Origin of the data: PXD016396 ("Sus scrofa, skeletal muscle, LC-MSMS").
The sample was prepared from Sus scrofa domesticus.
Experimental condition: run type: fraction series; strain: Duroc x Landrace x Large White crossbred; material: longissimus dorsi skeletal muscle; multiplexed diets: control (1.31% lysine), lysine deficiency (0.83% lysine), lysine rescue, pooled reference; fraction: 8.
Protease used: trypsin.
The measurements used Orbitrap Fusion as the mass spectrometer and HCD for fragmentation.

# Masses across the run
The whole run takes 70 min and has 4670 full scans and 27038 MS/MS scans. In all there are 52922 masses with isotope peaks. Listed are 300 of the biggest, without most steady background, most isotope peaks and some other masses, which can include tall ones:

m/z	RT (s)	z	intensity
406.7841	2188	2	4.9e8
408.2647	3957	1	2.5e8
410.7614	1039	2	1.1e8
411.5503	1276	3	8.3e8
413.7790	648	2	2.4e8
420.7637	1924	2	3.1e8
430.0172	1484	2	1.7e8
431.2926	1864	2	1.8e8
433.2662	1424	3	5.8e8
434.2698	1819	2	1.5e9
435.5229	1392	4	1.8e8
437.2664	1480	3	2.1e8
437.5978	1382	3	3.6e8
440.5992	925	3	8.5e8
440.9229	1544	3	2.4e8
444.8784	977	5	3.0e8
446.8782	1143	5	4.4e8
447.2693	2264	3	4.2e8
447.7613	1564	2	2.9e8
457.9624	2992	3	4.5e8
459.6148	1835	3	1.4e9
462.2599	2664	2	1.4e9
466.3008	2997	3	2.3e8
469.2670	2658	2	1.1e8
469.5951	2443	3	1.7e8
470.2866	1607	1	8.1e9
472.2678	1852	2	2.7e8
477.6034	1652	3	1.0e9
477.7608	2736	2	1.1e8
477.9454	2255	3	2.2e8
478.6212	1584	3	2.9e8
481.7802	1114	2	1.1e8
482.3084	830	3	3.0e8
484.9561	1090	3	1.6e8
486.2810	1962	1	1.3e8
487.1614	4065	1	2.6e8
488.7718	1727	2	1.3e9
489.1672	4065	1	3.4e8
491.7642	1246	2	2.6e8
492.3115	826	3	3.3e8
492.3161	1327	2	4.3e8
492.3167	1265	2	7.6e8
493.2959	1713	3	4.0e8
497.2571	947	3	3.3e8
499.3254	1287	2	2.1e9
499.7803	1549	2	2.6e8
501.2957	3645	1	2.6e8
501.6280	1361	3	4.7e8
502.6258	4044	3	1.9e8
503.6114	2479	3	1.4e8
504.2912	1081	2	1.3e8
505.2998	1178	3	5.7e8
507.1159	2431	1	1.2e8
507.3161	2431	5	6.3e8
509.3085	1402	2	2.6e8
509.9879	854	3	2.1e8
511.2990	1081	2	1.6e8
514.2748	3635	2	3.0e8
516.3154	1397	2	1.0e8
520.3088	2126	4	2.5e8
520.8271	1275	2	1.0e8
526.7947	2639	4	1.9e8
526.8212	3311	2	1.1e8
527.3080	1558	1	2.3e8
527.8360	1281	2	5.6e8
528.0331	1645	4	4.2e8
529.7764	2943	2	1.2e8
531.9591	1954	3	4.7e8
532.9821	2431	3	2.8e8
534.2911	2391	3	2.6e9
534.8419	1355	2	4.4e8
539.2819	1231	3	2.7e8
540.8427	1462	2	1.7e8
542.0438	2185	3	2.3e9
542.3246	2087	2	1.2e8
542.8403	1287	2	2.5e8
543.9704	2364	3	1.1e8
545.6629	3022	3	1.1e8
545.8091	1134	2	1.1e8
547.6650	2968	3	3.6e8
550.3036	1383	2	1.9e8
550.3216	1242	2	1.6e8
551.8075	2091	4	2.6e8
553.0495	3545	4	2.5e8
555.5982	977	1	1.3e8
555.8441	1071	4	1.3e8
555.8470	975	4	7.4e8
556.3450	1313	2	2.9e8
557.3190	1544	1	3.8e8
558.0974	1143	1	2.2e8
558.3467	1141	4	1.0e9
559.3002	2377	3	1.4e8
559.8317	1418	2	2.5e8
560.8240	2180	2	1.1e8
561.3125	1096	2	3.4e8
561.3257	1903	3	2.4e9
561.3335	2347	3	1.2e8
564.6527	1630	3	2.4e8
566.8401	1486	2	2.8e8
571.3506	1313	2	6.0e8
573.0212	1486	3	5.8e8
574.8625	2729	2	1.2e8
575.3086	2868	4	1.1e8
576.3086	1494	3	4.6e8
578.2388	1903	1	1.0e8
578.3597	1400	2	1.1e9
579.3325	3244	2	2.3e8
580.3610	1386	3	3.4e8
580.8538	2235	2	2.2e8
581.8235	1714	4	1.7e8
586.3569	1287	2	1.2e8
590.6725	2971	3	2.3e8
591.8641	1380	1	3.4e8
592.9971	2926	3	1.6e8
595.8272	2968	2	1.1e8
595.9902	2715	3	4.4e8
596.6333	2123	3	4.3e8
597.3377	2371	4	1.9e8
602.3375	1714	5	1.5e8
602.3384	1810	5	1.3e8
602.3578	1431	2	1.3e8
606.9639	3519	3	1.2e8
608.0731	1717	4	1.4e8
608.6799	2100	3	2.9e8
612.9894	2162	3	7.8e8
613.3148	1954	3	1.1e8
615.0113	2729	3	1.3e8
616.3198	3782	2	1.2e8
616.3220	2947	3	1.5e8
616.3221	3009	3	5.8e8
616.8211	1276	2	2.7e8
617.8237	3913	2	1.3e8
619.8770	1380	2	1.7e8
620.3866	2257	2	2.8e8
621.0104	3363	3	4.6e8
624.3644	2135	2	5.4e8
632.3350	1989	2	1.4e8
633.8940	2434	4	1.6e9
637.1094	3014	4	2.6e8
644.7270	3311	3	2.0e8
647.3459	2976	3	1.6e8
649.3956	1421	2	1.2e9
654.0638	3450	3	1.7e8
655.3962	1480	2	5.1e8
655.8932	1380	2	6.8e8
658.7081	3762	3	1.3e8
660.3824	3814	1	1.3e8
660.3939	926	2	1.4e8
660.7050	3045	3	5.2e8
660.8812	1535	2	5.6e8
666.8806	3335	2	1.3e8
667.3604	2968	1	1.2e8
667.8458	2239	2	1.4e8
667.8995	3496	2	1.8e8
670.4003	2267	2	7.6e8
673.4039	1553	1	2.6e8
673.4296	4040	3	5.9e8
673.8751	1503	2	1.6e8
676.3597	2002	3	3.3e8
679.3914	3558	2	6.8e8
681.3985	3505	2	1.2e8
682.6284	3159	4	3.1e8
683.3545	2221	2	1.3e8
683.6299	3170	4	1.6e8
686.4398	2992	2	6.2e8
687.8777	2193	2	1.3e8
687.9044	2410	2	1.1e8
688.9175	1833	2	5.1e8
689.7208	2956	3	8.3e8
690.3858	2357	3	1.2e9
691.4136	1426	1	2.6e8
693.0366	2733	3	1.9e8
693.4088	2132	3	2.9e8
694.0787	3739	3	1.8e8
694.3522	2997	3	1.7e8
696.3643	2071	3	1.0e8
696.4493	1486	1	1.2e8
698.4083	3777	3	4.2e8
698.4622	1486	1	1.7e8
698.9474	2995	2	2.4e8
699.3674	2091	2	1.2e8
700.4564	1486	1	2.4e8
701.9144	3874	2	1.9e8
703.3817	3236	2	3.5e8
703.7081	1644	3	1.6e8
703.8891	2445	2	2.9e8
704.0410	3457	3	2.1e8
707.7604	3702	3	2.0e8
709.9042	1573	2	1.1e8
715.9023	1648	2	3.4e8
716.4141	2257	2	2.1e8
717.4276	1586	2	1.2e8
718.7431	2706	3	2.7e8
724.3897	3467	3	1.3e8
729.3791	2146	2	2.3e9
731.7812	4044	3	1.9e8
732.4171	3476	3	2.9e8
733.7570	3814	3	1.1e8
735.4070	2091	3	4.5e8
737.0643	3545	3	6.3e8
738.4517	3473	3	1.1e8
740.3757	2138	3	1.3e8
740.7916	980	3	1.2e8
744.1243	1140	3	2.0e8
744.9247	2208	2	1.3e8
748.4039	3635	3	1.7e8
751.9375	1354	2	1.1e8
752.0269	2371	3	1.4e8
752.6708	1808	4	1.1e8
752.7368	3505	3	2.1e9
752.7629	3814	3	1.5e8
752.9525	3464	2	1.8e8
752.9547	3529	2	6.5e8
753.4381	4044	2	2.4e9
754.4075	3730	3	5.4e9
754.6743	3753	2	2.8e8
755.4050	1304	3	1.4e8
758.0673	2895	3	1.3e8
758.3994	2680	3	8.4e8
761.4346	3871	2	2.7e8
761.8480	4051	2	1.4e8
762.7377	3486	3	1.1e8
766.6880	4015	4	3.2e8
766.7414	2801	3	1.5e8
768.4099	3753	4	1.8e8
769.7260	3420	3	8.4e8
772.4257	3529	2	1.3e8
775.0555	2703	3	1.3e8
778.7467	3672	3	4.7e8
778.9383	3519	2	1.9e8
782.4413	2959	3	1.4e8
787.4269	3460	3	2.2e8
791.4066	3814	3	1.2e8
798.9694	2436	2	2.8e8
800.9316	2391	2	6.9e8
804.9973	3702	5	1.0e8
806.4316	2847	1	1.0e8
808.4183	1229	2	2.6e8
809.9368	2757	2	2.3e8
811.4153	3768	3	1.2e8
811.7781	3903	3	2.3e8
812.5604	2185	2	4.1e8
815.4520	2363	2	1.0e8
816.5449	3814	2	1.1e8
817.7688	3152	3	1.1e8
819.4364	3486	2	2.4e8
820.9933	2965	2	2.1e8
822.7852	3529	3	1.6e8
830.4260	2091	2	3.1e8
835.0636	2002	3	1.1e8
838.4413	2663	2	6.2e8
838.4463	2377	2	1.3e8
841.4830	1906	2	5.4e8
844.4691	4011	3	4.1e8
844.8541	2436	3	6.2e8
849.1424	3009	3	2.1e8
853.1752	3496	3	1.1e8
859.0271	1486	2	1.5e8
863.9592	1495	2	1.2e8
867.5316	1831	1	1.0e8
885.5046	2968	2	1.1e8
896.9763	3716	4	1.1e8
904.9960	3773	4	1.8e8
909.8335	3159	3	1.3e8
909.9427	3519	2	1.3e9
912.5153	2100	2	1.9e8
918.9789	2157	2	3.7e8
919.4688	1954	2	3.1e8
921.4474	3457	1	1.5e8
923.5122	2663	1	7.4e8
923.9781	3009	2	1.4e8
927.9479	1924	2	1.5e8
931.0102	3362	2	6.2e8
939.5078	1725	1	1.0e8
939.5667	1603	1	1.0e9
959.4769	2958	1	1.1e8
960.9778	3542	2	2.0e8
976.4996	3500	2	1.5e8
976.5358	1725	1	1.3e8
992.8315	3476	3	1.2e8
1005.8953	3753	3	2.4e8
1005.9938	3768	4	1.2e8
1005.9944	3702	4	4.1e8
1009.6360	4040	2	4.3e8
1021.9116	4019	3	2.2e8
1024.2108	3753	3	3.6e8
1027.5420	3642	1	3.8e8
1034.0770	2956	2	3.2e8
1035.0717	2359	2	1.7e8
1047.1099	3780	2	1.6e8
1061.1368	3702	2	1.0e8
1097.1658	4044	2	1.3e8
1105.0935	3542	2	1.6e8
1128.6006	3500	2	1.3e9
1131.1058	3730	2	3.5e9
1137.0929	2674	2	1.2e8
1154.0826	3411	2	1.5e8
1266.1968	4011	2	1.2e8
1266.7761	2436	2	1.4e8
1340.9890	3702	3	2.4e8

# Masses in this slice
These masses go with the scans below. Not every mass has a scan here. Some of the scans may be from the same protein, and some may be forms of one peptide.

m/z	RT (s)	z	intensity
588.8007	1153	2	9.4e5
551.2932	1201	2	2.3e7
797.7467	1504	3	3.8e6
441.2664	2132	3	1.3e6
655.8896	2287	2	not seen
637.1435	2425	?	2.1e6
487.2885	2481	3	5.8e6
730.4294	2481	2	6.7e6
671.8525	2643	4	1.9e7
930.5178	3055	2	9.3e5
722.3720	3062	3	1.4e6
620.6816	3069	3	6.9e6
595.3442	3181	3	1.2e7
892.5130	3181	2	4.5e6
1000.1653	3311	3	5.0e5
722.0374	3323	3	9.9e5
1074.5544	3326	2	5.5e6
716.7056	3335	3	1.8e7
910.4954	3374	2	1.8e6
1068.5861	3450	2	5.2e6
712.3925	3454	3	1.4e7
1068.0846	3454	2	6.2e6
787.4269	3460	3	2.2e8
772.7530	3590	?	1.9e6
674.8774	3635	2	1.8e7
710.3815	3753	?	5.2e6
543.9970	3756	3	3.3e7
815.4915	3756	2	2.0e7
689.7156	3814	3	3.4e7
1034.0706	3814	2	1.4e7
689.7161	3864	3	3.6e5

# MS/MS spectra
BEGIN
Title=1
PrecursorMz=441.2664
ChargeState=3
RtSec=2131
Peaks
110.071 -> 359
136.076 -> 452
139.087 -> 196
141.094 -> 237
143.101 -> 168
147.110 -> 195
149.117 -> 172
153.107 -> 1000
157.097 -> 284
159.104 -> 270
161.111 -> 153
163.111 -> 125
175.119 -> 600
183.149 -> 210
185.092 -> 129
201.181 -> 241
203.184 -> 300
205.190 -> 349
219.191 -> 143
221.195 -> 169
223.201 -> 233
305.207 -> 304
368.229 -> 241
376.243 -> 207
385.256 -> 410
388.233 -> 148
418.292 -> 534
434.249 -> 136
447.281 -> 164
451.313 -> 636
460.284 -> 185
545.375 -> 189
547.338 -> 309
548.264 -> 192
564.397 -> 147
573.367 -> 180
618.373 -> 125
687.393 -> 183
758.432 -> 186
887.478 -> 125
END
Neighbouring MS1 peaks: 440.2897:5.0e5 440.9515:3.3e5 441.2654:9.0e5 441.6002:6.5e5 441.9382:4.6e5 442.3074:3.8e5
Ions assigned: 175.119: y1 +R | 385.256: y3 +PI | 388.233: y6++ +AYR | 418.292: b1 +[+304.2054]-L | 547.338: b2 +E | 618.373: b3 +A | 368.229: y3-NH3 | 687.393: y5-NH3 | 758.432: y6-NH3 | 887.478: y7-NH3 | 136.076: imm(Y)
Leading candidate: [+304.2054]-LEAYRPIR 98%
Source protein: Transitional endoplasmic reticulum ATPase (VCP, P03974)

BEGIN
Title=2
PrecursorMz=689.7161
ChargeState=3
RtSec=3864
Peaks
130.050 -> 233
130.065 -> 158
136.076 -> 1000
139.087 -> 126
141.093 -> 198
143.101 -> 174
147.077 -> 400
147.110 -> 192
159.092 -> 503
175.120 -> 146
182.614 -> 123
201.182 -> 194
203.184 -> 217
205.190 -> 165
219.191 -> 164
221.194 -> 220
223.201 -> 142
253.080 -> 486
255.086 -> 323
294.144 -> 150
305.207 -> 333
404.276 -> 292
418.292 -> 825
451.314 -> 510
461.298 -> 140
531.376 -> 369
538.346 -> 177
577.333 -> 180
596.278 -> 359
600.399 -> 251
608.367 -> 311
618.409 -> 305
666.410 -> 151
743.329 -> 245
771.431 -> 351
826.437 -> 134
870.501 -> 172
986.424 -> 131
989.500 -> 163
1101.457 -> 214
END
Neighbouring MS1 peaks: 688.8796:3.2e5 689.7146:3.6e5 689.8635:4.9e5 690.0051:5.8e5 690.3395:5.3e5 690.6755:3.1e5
Ions assigned: 451.314: y1 +K[+304.2054] | 538.346: y2 +S | 666.410: b3 +[+304.2054]-TFL | 826.437: b4 +C[+57.0215] | 989.500: b5 +Y | 136.076: imm(Y)
Leading candidate: [+304.2054]-TFLC[+57.0215]YVIEAQSK[+304.2054] 90%
Source protein: mRNA(cytosine(6666)) deaminase (APOBEC2, A0A8D0XF77)

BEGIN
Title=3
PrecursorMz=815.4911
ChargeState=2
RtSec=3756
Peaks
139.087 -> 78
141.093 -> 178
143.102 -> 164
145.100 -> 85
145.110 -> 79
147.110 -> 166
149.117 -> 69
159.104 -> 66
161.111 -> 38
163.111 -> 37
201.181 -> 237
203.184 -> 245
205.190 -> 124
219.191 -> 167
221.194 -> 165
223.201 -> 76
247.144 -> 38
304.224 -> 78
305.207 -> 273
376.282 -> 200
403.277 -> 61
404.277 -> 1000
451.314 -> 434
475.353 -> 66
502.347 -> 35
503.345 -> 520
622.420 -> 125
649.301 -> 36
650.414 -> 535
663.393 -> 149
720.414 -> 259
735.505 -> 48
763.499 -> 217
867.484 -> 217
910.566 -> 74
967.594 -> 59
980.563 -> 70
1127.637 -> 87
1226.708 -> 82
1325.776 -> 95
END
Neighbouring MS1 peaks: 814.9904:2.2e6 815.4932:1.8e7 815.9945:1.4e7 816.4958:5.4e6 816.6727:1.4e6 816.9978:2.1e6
Ions assigned: 451.314: y1 +K[+304.2054] | 663.393: y3 +PD | 720.414: y4 +G | 867.484: y5 +F | 980.563: y6 +I | 1127.637: y7 +F | 1226.708: y8 +V | 404.277: b1 +[+304.2054]-V | 503.345: b2 +V | 650.414: b3 +F | 763.499: b4 +I | 910.566: b5 +F | 967.594: b6 +G | 376.282: a1 | 475.353: a2 | 622.420: a3 | 735.505: a4 | 247.144: internal VF
Leading candidate: [+304.2054]-VVFIFGPDK[+304.2054] 99%
Source protein: Peroxiredoxin-6 (PRDX6, Q9TSX9)

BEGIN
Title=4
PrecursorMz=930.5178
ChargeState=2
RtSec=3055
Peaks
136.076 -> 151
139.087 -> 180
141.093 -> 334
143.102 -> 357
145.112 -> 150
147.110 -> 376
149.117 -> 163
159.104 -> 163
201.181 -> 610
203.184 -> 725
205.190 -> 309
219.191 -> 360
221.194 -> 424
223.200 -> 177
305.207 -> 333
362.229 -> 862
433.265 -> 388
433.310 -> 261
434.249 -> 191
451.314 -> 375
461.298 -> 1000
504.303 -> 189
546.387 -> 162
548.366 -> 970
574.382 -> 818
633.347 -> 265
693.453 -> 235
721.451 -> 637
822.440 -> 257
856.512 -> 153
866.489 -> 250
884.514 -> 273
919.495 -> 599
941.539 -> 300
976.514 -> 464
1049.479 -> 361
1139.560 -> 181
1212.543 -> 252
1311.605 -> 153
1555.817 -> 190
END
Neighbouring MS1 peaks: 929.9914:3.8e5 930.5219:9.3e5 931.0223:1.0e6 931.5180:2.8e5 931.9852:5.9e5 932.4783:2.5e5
Ions assigned: 451.314: y1 +K[+304.2054] | 822.440: y5 | 919.495: y6 +P | 976.514: y7 +G | 1139.560: y8 +Y | 362.229: b1 +[+304.2054]-G | 461.298: b2 +V | 574.382: b3 +L | 721.451: b4 +F | 884.514: b5 +Y | 941.539: b6 +G | 866.489: b5-H2O | 433.310: a2 | 546.387: a3 | 693.453: a4 | 856.512: a5 | 136.076: imm(Y)
Leading candidate: [+304.2054]-GVLFYGPPGC[+57.0215]GK[+304.2054] 99%
Source protein: Transitional endoplasmic reticulum ATPase (VCP, P03974)

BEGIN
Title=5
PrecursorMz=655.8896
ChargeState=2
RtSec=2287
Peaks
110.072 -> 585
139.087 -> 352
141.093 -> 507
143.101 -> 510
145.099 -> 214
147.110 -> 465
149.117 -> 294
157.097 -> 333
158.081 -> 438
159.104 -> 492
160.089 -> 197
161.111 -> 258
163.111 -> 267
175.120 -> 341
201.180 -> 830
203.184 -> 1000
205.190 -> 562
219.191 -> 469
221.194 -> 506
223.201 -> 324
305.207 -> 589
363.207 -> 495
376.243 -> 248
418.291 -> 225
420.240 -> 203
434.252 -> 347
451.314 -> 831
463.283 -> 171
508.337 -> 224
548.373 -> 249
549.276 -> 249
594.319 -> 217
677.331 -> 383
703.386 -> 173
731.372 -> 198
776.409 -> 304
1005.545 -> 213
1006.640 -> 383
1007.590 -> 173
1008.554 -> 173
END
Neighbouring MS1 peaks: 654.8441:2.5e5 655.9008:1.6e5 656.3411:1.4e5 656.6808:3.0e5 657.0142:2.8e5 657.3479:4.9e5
Ions assigned: nothing assigned
Leading candidate: no reliable match

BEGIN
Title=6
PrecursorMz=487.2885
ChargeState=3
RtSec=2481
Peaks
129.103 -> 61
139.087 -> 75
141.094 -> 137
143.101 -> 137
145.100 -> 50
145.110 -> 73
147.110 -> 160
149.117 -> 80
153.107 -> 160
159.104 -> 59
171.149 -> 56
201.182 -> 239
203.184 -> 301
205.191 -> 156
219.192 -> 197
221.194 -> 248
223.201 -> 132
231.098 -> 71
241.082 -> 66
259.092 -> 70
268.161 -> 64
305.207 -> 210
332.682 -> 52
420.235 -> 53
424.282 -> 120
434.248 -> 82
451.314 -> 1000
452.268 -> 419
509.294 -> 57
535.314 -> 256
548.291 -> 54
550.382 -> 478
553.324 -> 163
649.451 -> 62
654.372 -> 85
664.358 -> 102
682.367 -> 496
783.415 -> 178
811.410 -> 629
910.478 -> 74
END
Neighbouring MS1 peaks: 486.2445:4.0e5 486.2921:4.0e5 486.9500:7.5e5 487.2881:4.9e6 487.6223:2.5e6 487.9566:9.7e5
Ions assigned: 451.314: y1 +K[+304.2054] | 550.382: y2 +V | 649.451: y3 +V | 553.324: b2 +[+304.2054]-FT | 682.367: b3 +E | 811.410: b4 +E | 910.478: b5 +V | 535.314: b2-H2O | 664.358: b3-H2O | 424.282: a1 | 654.372: a3 | 783.415: a4 | 231.098: internal TE | 241.082: internal EE-H2O | 259.092: internal EE
Leading candidate: [+304.2054]-FTEEVVK[+304.2054] 98%
Source protein: 4-trimethylaminobutyraldehyde dehydrogenase (ALDH9A1, Q29228)

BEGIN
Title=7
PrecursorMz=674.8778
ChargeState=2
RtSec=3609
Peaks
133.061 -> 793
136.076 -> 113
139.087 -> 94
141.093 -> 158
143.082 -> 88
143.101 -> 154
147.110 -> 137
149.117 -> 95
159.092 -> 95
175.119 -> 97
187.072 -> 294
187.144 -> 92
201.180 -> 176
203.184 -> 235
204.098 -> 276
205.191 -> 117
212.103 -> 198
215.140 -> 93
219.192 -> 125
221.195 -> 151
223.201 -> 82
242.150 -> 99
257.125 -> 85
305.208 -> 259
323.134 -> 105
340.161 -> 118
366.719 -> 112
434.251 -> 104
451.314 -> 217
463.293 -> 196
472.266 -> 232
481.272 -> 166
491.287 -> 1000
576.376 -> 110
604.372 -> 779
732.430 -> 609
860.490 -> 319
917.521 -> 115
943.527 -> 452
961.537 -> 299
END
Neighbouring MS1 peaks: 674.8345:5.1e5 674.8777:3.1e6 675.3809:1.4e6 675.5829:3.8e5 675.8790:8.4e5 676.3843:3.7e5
Ions assigned: 133.061: y1 +N | 204.098: y2 +A | 491.287: b1 +[+304.2054]-W | 604.372: b2 +I | 732.430: b3 +Q | 860.490: b4 +Q | 961.537: b5 +T | 187.072: y2-NH3 | 257.125: y3-H2O | 943.527: b5-H2O | 463.293: a1 | 576.376: a2 | 143.082: internal AA | 187.144: internal TI-CO | 215.140: internal TI | 242.150: internal IQ | 159.092: imm(W)
Leading candidate: [+304.2054]-WIQQTIAAN 99%
Source protein: Trypsin (P00761)

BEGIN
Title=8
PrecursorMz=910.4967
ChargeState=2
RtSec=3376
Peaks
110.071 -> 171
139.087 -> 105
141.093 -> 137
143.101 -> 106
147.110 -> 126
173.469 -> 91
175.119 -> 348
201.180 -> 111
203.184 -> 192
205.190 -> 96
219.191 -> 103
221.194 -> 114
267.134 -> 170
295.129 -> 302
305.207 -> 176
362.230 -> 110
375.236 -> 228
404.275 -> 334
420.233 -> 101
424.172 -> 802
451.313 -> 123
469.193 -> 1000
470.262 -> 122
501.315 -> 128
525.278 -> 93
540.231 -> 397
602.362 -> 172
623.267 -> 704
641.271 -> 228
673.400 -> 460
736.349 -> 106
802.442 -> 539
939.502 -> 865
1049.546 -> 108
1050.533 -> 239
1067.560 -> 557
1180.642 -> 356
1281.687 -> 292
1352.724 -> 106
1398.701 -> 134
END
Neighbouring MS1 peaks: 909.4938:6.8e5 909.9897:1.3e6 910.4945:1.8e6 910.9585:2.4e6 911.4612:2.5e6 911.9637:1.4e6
Ions assigned: nothing assigned
Leading candidate: unidentified

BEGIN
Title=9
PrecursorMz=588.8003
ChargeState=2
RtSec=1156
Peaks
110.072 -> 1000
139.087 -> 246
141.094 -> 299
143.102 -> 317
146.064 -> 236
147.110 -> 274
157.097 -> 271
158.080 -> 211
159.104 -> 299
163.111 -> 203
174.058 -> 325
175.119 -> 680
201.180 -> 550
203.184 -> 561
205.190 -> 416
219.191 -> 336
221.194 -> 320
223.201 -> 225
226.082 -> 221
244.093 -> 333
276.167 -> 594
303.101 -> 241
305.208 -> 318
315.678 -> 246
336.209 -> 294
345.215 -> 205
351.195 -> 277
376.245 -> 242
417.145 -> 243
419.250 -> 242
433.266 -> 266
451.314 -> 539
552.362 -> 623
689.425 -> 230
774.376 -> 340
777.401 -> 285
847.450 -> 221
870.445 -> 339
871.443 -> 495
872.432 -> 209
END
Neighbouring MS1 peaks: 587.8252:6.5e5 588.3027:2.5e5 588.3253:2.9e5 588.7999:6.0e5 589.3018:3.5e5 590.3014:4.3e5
Ions assigned: 451.314: y1 +K[+304.2054] | 552.362: y2 +T | 689.425: y3 +H | 174.058: b1 +[+42.0106]-M | 303.101: b2 +E | 417.145: b3 +N | 146.064: a1 | 110.072: imm(H)
Leading candidate: [+42.0106]-MENAHTK[+304.2054] 99%
Source protein: Sarcoplasmic/endoplasmic reticulum calcium ATPase 2 (ATP2A2, P11607)

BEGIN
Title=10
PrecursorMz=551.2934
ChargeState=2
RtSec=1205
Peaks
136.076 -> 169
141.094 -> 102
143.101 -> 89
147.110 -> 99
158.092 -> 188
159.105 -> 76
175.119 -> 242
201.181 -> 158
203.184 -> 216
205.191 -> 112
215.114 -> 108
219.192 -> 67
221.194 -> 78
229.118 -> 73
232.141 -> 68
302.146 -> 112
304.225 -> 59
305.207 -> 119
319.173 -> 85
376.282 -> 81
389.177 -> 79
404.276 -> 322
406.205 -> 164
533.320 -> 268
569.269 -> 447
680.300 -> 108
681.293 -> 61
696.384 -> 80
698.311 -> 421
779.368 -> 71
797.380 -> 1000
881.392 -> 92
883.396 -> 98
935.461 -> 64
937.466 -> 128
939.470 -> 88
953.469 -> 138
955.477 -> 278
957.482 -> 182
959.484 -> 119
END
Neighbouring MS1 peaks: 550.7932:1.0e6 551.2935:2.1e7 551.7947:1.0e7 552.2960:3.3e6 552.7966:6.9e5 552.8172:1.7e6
Ions assigned: 175.119: y1 +R | 232.141: y2 +G | 319.173: y3 +S | 406.205: y4 +S | 569.269: y5 +Y | 698.311: y6 +E | 533.320: b2 +[+304.2054]-VE | 696.384: b3 +Y | 158.092: y1-NH3 | 215.114: y2-NH3 | 302.146: y3-NH3 | 389.177: y4-NH3 | 680.300: y6-H2O | 136.076: imm(Y)
Leading candidate: [+304.2054]-VEYSSGR 99%
Source protein: mRNA(cytosine(6666)) deaminase (APOBEC2, A0A8D0XF77)

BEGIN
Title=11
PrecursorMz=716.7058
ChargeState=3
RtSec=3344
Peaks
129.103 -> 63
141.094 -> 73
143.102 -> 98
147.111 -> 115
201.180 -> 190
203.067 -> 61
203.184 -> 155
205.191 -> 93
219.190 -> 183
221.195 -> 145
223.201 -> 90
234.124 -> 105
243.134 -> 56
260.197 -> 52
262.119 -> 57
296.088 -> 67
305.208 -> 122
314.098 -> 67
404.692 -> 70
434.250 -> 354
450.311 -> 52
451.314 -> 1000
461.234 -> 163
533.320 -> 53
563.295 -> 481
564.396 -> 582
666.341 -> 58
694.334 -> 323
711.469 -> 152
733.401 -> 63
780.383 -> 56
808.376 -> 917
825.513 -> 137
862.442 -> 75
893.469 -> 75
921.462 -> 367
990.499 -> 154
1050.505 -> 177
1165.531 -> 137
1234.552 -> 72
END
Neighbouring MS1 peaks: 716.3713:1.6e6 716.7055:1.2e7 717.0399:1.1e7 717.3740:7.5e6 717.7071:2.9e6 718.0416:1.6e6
Ions assigned: 451.314: y1 +K[+304.2054] | 564.396: y2 +I | 711.469: y3 +F | 825.513: y4 +N | 434.250: b1 +[+304.2054]-E | 563.295: b2 +E | 694.334: b3 +M | 808.376: b4 +N | 921.462: b5 +L | 1050.505: b6 +E | 1165.531: b7 +D | 1234.552: b8-H2O | 666.341: a3 | 780.383: a4 | 893.469: a5 | 203.067: internal DS | 234.124: internal NF-CO | 243.134: internal LE | 262.119: internal NF
Leading candidate: [+304.2054]-EEMNLEDSANFIK[+304.2054] 99%
Source protein: Sarcoplasmic/endoplasmic reticulum calcium ATPase 2 (ATP2A2, P11607)

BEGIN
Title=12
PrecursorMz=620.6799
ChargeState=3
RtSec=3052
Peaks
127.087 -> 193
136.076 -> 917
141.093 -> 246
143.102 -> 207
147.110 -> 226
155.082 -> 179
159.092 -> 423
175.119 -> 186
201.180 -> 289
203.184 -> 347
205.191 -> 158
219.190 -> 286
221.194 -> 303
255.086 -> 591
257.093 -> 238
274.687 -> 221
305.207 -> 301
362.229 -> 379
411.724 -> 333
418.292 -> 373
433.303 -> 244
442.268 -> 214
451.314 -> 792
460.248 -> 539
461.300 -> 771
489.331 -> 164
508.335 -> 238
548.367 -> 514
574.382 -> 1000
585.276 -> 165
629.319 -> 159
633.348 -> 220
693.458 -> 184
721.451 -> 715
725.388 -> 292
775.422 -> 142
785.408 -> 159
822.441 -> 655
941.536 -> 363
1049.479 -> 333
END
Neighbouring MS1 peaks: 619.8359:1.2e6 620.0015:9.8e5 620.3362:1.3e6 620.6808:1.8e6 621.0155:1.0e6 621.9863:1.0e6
The same neutral mass as scan 4, at another charge and at about the same time. Recurring here: scan 4's b1, b2, b3, b4, b6, y1 and y5.
Ions assigned: 451.314: y1 +K[+304.2054] | 508.335: y2 +G | 725.388: y4 +GC[+57.0215] | 822.441: y5 +P | 411.724: y5++ | 460.248: y6++ +P | 362.229: b1 +[+304.2054]-G | 461.300: b2 +V | 574.382: b3 +L | 721.451: b4 +F | 941.536: b6 +YG | 433.303: a2 | 693.458: a4 | 127.087: internal GP-CO | 155.082: internal GP | 136.076: imm(Y)
Leading candidate: [+304.2054]-GVLFYGPPGC[+57.0215]GK[+304.2054] 99%
Source protein: Transitional endoplasmic reticulum ATPase (VCP, P03974)

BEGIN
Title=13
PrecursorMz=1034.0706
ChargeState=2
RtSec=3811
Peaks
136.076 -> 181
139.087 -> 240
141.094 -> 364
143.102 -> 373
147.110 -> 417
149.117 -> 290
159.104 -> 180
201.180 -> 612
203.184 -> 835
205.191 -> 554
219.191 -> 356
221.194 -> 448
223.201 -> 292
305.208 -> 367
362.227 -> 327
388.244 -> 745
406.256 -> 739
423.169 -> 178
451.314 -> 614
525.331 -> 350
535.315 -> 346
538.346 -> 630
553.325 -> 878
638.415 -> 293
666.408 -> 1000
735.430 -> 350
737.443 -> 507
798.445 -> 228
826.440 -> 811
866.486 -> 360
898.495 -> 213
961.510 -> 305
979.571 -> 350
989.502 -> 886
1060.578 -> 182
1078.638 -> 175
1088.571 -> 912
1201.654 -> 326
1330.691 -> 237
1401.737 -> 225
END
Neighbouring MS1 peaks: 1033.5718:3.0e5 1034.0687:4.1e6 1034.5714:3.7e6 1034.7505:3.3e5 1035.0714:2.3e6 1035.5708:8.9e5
The same neutral mass as scan 2, in a different charge state. Shared peaks include scan 2's b3, b4, b5, y1 and y2.
Ions assigned: 451.314: y1 +K[+304.2054] | 538.346: y2 +S | 737.443: y4 +AQ | 866.486: y5 +E | 979.571: y6 +I | 1078.638: y7 +V | 406.256: b1 +[+304.2054]-T | 553.325: b2 +F | 666.408: b3 +L | 826.440: b4 +C[+57.0215] | 989.502: b5 +Y | 1088.571: b6 +V | 1201.654: b7 +I | 1330.691: b8 +E | 1401.737: b9 +A | 535.315: b2-H2O | 525.331: a2 | 638.415: a3 | 798.445: a4 | 961.510: a5 | 1060.578: a6 | 423.169: internal C[+57.0215]YV | 136.076: imm(Y)
Leading candidate: [+304.2054]-TFLC[+57.0215]YVIEAQSK[+304.2054] 99%
Source protein: mRNA(cytosine(6666)) deaminase (APOBEC2, A0A8D0XF77)

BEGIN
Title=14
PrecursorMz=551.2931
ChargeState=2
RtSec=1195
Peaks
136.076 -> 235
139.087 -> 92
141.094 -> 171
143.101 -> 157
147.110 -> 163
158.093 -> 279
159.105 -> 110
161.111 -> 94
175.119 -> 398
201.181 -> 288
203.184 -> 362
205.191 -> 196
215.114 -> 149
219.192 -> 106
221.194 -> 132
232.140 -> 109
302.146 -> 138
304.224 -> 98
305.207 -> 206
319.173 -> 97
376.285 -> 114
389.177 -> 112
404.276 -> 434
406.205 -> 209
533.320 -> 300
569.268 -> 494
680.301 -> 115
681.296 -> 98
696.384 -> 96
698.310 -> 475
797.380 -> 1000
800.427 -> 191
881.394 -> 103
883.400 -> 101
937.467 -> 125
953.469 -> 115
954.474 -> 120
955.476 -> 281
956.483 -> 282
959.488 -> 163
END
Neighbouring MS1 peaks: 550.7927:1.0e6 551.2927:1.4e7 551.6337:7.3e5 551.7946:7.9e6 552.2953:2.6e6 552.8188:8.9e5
The same precursor as scan 10 and at about the same time. The peaks in common include scan 10's b2, b3, y1, y2, y3, y4, y5 and y6.
Ions assigned: 175.119: y1 +R | 232.140: y2 +G | 319.173: y3 +S | 406.205: y4 +S | 569.268: y5 +Y | 698.310: y6 +E | 404.276: b1 +[+304.2054]-V | 533.320: b2 +E | 696.384: b3 +Y | 158.093: y1-NH3 | 215.114: y2-NH3 | 302.146: y3-NH3 | 389.177: y4-NH3 | 680.301: y6-H2O | 376.285: a1 | 136.076: imm(Y)
Leading candidate: [+304.2054]-VEYSSGR 99%
Source protein: mRNA(cytosine(6666)) deaminase (APOBEC2, A0A8D0XF77)

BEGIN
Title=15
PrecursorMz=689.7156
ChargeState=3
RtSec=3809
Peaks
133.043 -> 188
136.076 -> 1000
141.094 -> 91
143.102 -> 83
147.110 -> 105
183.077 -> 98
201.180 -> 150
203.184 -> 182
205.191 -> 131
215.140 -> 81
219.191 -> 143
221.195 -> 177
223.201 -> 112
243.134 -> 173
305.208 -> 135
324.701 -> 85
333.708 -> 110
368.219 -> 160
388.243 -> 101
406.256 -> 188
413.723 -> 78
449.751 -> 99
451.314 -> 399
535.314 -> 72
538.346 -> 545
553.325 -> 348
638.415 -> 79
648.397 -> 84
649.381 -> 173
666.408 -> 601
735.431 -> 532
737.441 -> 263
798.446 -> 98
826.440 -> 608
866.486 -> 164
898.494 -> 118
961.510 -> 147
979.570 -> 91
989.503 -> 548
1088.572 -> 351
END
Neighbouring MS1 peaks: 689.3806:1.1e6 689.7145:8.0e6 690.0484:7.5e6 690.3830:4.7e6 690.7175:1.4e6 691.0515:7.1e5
The same precursor as scan 2. The peaks in common include that scan's b3, b4, b5, y1 and y2.
Ions assigned: 451.314: y1 +K[+304.2054] | 538.346: y2 +S | 333.708: y3++ +Q | 737.441: y4 +A | 866.486: y5 +E | 979.570: y6 +I | 406.256: b1 +[+304.2054]-T | 553.325: b2 +F | 666.408: b3 +L | 826.440: b4 +C[+57.0215] | 989.503: b5 +Y | 1088.572: b6 +V | 649.381: y3-NH3 | 324.701: y3-H2O++ | 535.314: b2-H2O | 648.397: b3-H2O | 638.415: a3 | 798.446: a4 | 961.510: a5 | 215.140: internal IE-CO | 243.134: internal IE | 133.043: imm(C(cam)) | 136.076: imm(Y)
Leading candidate: [+304.2054]-TFLC[+57.0215]YVIEAQSK[+304.2054] 99%
Source protein: mRNA(cytosine(6666)) deaminase (APOBEC2, A0A8D0XF77)

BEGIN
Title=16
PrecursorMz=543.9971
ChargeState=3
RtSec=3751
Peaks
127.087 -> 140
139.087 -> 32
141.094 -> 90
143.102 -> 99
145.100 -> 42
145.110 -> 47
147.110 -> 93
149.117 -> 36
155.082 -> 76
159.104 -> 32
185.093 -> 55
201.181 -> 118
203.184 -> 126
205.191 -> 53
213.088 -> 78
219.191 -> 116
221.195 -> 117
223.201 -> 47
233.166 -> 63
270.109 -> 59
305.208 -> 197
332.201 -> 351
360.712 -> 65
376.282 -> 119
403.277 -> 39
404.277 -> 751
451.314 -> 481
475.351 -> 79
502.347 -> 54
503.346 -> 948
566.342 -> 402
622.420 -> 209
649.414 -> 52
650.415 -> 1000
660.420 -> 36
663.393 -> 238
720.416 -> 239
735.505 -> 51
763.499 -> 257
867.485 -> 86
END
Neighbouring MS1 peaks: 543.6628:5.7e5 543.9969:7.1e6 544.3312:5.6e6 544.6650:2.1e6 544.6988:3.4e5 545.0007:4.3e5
The same neutral mass as scan 3, in a different charge state and at about the same time. The peaks in common include scan 3's b1, b2, b3, b4, y1, y3, y4 and y5.
Ions assigned: 451.314: y1 +K[+304.2054] | 566.342: y2 +D | 663.393: y3 +P | 332.201: y3++ | 720.416: y4 +G | 360.712: y4++ | 867.485: y5 +F | 404.277: b1 +[+304.2054]-V | 503.346: b2 +V | 650.415: b3 +F | 763.499: b4 +I | 376.282: a1 | 475.351: a2 | 622.420: a3 | 735.505: a4 | 127.087: internal GP-CO | 155.082: internal GP | 185.093: internal PD-CO | 213.088: internal PD | 270.109: internal GPD
Leading candidate: [+304.2054]-VVFIFGPDK[+304.2054] 99%
Source protein: Peroxiredoxin-6 (PRDX6, Q9TSX9)

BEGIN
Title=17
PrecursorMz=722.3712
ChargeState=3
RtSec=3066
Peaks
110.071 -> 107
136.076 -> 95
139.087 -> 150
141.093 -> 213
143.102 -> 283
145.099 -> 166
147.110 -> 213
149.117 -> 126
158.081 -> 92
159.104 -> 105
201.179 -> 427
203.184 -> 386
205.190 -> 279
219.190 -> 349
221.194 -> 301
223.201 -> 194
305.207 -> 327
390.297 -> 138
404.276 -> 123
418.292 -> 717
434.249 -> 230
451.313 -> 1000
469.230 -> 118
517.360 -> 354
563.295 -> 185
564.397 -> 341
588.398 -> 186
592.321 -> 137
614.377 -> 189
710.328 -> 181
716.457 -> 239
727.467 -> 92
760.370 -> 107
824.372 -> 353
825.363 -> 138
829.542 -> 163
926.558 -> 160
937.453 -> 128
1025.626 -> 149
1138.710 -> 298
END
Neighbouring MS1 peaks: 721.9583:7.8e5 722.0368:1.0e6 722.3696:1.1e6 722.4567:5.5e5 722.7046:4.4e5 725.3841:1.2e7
Ions assigned: 451.313: y1 +K[+304.2054] | 564.397: y2 +I | 434.249: b1 +[+304.2054]-E | 563.295: b2 +E | 710.328: b3 +M[+15.9949] | 824.372: b4 +N | 937.453: b5 +L | 760.370: b4-CH4SO
Leading candidate: [+304.2054]-EEM[+15.9949]NLEDSANFIK[+304.2054] as its M+1 isotope 98%
Source protein: Sarcoplasmic/endoplasmic reticulum calcium ATPase 2 (ATP2A2, P11607)

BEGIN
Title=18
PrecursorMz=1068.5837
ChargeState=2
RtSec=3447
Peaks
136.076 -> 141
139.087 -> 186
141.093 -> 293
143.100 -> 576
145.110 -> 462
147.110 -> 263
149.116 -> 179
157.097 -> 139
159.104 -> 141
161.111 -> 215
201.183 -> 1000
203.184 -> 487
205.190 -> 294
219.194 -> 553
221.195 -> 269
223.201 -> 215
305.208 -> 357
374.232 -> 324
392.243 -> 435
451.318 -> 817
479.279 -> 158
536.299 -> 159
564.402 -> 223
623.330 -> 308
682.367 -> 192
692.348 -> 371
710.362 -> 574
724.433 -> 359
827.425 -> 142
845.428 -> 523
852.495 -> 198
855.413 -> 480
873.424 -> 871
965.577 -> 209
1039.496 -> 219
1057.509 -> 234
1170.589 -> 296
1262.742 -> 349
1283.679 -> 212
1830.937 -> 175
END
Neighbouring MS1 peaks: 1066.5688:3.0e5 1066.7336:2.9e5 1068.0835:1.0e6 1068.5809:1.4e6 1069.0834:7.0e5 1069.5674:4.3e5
Ions assigned: 451.318: y1 +K[+304.2054] | 564.402: y2 +L | 724.433: y3 +C[+57.0215] | 852.495: y4 +Q | 965.577: y5 +L | 1262.742: y8 +PSL | 392.243: b1 +[+304.2054]-S | 479.279: b2 +S | 536.299: b3 +G | 623.330: b4 +S | 710.362: b5 +S | 873.424: b6 +Y | 1057.509: b8 +PS | 1170.589: b9 +L | 1283.679: b10 +L | 692.348: b5-H2O | 855.413: b6-H2O | 1039.496: b8-H2O | 682.367: a5 | 845.428: a6 | 136.076: imm(Y)
Leading candidate: [+304.2054]-SSGSSYPSLLQC[+57.0215]LK[+304.2054] as its M+1 isotope 99%
Source protein: Trypsin (P00761)

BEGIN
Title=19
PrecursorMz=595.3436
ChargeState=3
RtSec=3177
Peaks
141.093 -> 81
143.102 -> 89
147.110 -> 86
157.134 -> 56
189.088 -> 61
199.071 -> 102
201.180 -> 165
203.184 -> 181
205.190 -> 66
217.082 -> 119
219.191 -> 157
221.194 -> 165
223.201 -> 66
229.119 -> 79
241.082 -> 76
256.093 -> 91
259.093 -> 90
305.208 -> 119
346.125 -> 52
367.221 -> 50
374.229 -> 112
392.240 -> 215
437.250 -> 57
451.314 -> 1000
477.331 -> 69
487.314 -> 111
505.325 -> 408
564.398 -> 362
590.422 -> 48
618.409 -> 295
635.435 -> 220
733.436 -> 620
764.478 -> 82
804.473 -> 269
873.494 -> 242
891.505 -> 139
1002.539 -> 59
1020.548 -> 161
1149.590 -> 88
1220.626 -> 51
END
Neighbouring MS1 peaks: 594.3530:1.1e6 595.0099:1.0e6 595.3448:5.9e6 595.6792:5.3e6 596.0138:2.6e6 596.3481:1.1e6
Ions assigned: 451.314: y1 +K[+304.2054] | 564.398: y2 +I | 635.435: y3 +A | 764.478: y4 +E | 392.240: b1 +[+304.2054]-S | 505.325: b2 +L | 618.409: b3 +L | 733.436: b4 +D | 804.473: b5 +A | 891.505: b6 +S | 1020.548: b7 +E | 1149.590: b8 +E | 1220.626: b9 +A | 374.229: y4-NH3++ | 487.314: b2-H2O | 873.494: b6-H2O | 1002.539: b7-H2O | 477.331: a2 | 189.088: internal SE-CO | 199.071: internal SE-H2O | 217.082: internal SE | 229.119: internal LD | 241.082: internal EE-H2O | 259.093: internal EE | 346.125: internal SEE
Leading candidate: [+304.2054]-SLLDASEEAIK[+304.2054] 99%
Source protein: Vinculin (VCL, P26234)

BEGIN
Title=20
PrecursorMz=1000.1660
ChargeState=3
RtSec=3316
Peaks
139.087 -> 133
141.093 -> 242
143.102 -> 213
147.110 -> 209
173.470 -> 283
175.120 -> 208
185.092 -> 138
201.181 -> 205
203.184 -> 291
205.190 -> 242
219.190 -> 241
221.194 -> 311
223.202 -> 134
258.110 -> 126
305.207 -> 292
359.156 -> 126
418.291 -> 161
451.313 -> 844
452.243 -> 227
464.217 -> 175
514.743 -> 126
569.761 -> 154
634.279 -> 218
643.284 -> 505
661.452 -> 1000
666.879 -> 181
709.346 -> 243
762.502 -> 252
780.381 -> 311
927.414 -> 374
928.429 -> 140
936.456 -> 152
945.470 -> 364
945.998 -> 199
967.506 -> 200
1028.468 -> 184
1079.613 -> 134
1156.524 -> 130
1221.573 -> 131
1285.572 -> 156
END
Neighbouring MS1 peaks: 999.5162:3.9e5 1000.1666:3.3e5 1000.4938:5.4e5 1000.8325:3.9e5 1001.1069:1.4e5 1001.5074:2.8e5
Ions assigned: 451.313: y1 +K[+304.2054] | 661.452: y3 +PI | 762.502: y4 +T | 1079.613: y7 +DTT | 452.243: b1 +[+304.2054]-M[+15.9949] | 709.346: b3 +QE | 780.381: b4 +A | 927.414: b5 +M[+15.9949] | 1028.468: b6 +T | 1156.524: b7 +Q | 1285.572: b8 +E | 1221.573: b8-CH4SO | 359.156: internal TQE
Leading candidate: [+304.2054]-M[+15.9949]QEAM[+15.9949]TQEVSDVFSDTTTPIK[+304.2054] 99%
Source protein: Vinculin (VCL, P26234)

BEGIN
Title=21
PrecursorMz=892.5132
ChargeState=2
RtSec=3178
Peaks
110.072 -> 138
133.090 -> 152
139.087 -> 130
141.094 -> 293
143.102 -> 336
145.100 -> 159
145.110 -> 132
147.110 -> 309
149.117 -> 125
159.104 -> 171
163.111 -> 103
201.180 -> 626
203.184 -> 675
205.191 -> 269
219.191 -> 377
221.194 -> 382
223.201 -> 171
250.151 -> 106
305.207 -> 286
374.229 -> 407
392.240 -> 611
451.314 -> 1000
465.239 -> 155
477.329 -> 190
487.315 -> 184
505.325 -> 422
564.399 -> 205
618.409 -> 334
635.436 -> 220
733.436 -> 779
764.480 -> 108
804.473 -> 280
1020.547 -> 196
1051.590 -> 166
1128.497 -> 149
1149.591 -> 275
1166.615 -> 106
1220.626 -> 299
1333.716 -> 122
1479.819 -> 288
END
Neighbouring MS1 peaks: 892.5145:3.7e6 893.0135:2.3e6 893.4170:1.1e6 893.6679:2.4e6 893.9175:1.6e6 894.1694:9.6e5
Same neutral mass as scan 19, at another charge and at about the same time. The peaks in common include scan 19's b5, b7, b8, b9, y1, y2, y3 and y4.
Ions assigned: 451.314: y1 +K[+304.2054] | 564.399: y2 +I | 635.436: y3 +A | 764.480: y4 +E | 1051.590: y7 +ASE | 1166.615: y8 +D | 392.240: b1 +[+304.2054]-S | 505.325: b2 +L | 618.409: b3 +L | 733.436: b4 +D | 804.473: b5 +A | 1020.547: b7 +SE | 1149.591: b8 +E | 1220.626: b9 +A | 1333.716: b10 +I | 487.315: b2-H2O | 477.329: a2
Leading candidate: [+304.2054]-SLLDASEEAIK[+304.2054] 99%
Source protein: Vinculin (VCL, P26234)

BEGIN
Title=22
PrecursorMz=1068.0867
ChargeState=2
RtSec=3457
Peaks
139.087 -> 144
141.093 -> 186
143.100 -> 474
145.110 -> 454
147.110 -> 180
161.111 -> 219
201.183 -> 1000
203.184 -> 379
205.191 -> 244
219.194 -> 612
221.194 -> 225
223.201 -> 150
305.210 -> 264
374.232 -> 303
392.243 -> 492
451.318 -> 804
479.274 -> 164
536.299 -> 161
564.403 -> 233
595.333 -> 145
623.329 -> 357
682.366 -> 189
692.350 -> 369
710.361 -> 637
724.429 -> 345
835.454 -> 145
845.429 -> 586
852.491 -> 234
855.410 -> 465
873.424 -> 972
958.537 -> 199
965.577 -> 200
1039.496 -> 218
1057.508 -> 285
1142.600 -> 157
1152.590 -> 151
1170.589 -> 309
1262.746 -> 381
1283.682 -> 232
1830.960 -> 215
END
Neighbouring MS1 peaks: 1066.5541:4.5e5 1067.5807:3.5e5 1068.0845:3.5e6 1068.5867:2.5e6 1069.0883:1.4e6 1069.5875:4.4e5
Ions assigned: 451.318: y1 +K[+304.2054] | 564.403: y2 +L | 724.429: y3 +C[+57.0215] | 852.491: y4 +Q | 965.577: y5 +L | 1262.746: y8 +PSL | 392.243: b1 +[+304.2054]-S | 479.274: b2 +S | 536.299: b3 +G | 623.329: b4 +S | 710.361: b5 +S | 873.424: b6 +Y | 1057.508: b8 +PS | 1170.589: b9 +L | 1283.682: b10 +L | 835.454: y4-NH3 | 692.350: b5-H2O | 855.410: b6-H2O | 1039.496: b8-H2O | 1152.590: b9-H2O | 595.333: a4 | 682.366: a5 | 845.429: a6 | 1142.600: a9 | 305.210: tag ion
Leading candidate: [+304.2054]-SSGSSYPSLLQC[+57.0215]LK[+304.2054] 99%
Source protein: Trypsin (P00761)

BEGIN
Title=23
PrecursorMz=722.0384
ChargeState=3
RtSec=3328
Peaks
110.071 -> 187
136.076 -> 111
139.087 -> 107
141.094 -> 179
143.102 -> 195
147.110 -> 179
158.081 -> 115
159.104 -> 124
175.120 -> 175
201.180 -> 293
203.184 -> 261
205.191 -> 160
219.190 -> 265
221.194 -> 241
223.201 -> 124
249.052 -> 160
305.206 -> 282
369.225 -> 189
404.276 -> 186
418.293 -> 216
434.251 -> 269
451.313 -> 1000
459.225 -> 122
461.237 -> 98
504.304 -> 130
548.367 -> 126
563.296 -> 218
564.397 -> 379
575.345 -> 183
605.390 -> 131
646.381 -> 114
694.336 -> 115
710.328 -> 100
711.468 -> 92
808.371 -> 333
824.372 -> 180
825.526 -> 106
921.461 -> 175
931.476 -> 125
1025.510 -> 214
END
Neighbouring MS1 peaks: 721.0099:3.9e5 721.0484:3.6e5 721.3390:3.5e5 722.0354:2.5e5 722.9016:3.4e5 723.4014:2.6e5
Compared with scan 11, the neutral mass is about 16.00 Da heavier. The peaks in common include scan 11's b1, b2, y1, y2, y3 and y4. Moved by the same mass: that scan's b3 to 710.328, b4 to 824.372.
Ions assigned: 451.313: y1 +K[+304.2054] | 564.397: y2 +I | 711.468: y3 +F | 825.526: y4 +N | 434.251: b1 +[+304.2054]-E | 563.296: b2 +E | 710.328: b3 +M[+15.9949] | 824.372: b4 +N
Leading candidate: [+304.2054]-EEM[+15.9949]NLEDSANFIK[+304.2054] 99%
Source protein: Sarcoplasmic/endoplasmic reticulum calcium ATPase 2 (ATP2A2, P11607)

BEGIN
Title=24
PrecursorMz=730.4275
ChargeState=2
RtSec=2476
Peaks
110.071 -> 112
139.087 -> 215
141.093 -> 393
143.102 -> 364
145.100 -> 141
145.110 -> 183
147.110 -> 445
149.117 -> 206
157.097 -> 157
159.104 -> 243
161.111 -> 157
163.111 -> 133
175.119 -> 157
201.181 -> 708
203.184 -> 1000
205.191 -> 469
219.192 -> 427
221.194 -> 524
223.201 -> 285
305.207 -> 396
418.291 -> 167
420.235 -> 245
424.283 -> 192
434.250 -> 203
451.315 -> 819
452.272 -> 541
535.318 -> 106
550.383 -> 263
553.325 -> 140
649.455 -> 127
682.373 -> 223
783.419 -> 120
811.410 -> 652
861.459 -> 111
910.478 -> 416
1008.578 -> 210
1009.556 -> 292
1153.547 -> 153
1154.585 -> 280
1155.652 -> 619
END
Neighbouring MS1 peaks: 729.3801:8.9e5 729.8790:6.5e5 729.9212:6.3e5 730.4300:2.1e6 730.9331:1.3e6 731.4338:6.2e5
The same neutral mass as scan 6, at another charge and at about the same time. Recurring here: that scan's b2, b3, b4, b5, y1, y2 and y3.
Ions assigned: 451.315: y1 +K[+304.2054] | 550.383: y2 +V | 649.455: y3 +V | 1008.578: y6 +TEE | 553.325: b2 +[+304.2054]-FT | 682.373: b3 +E | 811.410: b4 +E | 910.478: b5 +V | 1009.556: b6 +V | 535.318: b2-H2O | 424.283: a1 | 783.419: a4
Leading candidate: [+304.2054]-FTEEVVK[+304.2054] 99%
Source protein: 4-trimethylaminobutyraldehyde dehydrogenase (ALDH9A1, Q29228)

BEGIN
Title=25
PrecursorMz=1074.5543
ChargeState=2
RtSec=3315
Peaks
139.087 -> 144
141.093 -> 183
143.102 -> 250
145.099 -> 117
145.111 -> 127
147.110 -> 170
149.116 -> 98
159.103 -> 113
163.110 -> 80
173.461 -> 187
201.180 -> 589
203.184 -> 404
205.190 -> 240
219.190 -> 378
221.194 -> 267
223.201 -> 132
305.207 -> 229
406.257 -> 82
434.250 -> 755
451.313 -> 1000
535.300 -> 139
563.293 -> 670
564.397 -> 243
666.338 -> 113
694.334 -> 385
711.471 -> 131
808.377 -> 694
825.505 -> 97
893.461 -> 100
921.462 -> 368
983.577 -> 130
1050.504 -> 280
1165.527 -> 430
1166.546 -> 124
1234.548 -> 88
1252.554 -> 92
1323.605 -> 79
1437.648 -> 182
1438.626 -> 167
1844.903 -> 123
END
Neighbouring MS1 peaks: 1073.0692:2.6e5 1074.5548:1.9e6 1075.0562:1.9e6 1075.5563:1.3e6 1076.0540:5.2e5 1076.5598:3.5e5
Same neutral mass as scan 11, in a different charge state and at about the same time. The peaks in common include scan 11's b4, b5, b6, b7, y1, y2, y3 and y4.
Ions assigned: 451.313: y1 +K[+304.2054] | 564.397: y2 +I | 711.471: y3 +F | 825.505: y4 +N | 983.577: y6 +SA | 434.250: b1 +[+304.2054]-E | 563.293: b2 +E | 694.334: b3 +M | 808.377: b4 +N | 921.462: b5 +L | 1050.504: b6 +E | 1165.527: b7 +D | 1252.554: b8 +S | 1323.605: b9 +A | 1437.648: b10 +N | 1234.548: b8-H2O | 406.257: a1 | 535.300: a2 | 666.338: a3 | 893.461: a5
Leading candidate: [+304.2054]-EEMNLEDSANFIK[+304.2054] 99%
Source protein: Sarcoplasmic/endoplasmic reticulum calcium ATPase 2 (ATP2A2, P11607)

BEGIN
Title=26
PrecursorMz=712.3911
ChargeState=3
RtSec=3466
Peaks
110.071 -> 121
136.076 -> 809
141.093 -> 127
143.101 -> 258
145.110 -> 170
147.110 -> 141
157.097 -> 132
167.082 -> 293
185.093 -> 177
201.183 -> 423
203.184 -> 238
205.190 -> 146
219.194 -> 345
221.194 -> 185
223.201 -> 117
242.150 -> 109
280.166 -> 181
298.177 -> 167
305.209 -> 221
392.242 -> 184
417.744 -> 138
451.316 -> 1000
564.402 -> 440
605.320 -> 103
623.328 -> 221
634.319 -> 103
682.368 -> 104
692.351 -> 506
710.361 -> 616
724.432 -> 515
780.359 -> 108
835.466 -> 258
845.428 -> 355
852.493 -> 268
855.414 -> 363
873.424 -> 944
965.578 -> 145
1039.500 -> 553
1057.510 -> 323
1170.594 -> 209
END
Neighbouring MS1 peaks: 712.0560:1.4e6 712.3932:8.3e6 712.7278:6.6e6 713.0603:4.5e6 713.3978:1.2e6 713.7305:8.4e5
The same neutral mass as scan 22, in a different charge state and at about the same time. The peaks in common include scan 22's b6, b8, b9, y1, y2, y3, y4 and y5.
Ions assigned: 451.316: y1 +K[+304.2054] | 564.402: y2 +L | 724.432: y3 +C[+57.0215] | 852.493: y4 +Q | 965.578: y5 +L | 392.242: b1 +[+304.2054]-S | 623.328: b4 +SGS | 710.361: b5 +S | 873.424: b6 +Y | 1057.510: b8 +PS | 1170.594: b9 +L | 835.466: y4-NH3 | 605.320: b4-H2O | 692.351: b5-H2O | 855.414: b6-H2O | 1039.500: b8-H2O | 682.368: a5 | 845.428: a6 | 157.097: internal PS-CO | 167.082: internal PS-H2O | 185.093: internal PS | 242.150: internal LQ | 280.166: internal PSL-H2O | 298.177: internal PSL | 136.076: imm(Y)
Leading candidate: [+304.2054]-SSGSSYPSLLQC[+57.0215]LK[+304.2054] 99%
Source protein: Trypsin (P00761)

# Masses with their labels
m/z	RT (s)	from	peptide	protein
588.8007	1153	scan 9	[+42.0106]-MENAHTK[+304.2054]	ATP2A2
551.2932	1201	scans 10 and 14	[+304.2054]-VEYSSGR	APOBEC2
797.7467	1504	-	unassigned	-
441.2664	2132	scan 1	[+304.2054]-LEAYRPIR	VCP
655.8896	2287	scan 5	unassigned	-
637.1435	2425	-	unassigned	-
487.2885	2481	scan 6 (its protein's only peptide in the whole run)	[+304.2054]-FTEEVVK[+304.2054]	ALDH9A1 (rests on one peptide)
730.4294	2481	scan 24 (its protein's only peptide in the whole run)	[+304.2054]-FTEEVVK[+304.2054]	ALDH9A1 (rests on one peptide)
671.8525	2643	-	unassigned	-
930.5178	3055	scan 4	[+304.2054]-GVLFYGPPGC[+57.0215]GK[+304.2054]	VCP
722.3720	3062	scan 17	[+304.2054]-EEM[+15.9949]NLEDSANFIK[+304.2054] as its M+1 isotope	ATP2A2
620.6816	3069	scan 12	[+304.2054]-GVLFYGPPGC[+57.0215]GK[+304.2054]	VCP
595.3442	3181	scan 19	[+304.2054]-SLLDASEEAIK[+304.2054]	VCL
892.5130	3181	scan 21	[+304.2054]-SLLDASEEAIK[+304.2054]	VCL
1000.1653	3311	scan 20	[+304.2054]-M[+15.9949]QEAM[+15.9949]TQEVSDVFSDTTTPIK[+304.2054]	VCL
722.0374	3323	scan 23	[+304.2054]-EEM[+15.9949]NLEDSANFIK[+304.2054]	ATP2A2
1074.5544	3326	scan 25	[+304.2054]-EEMNLEDSANFIK[+304.2054]	ATP2A2
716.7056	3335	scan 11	[+304.2054]-EEMNLEDSANFIK[+304.2054]	ATP2A2
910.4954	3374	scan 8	unassigned	-
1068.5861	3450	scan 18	[+304.2054]-SSGSSYPSLLQC[+57.0215]LK[+304.2054] as its M+1 isotope	Trypsin (P00761)
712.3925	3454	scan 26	[+304.2054]-SSGSSYPSLLQC[+57.0215]LK[+304.2054]	Trypsin (P00761)
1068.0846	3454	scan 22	[+304.2054]-SSGSSYPSLLQC[+57.0215]LK[+304.2054]	Trypsin (P00761)
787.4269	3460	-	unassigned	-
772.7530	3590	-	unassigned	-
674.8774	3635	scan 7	[+304.2054]-WIQQTIAAN	Trypsin (P00761)
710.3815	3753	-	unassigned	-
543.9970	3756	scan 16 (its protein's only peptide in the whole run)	[+304.2054]-VVFIFGPDK[+304.2054]	PRDX6 (rests on one peptide)
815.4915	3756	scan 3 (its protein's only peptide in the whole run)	[+304.2054]-VVFIFGPDK[+304.2054]	PRDX6 (rests on one peptide)
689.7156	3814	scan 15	[+304.2054]-TFLC[+57.0215]YVIEAQSK[+304.2054]	APOBEC2
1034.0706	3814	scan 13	[+304.2054]-TFLC[+57.0215]YVIEAQSK[+304.2054]	APOBEC2
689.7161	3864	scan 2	[+304.2054]-TFLC[+57.0215]YVIEAQSK[+304.2054]	APOBEC2

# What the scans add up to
- Scans 1, 4 and 12: 2 peptides of Transitional endoplasmic reticulum ATPase (VCP, P03974). These scans cover residues 140-147 and 513-524 of its 806 residues.
- Scans 2, 10, 13, 14 and 15: 2 peptides of mRNA(cytosine(6666)) deaminase (APOBEC2, A0A8D0XF77). These scans cover residues 59-65 and 68-79 of its 224 residues.
- Scans 7, 18, 22 and 26: 2 peptides of Trypsin (P00761). These scans cover residues 134-147 and 223-231 of its 231 residues.
- Scans 9, 11, 17, 23 and 25: 2 peptides of Sarcoplasmic/endoplasmic reticulum calcium ATPase 2 (ATP2A2, P11607). These scans cover residues 1-7 and 573-585 of its 1042 residues.
- Scans 19, 20 and 21: 2 peptides of Vinculin (VCL, P26234). These scans cover residues 588-608 and 722-732 of its 1135 residues.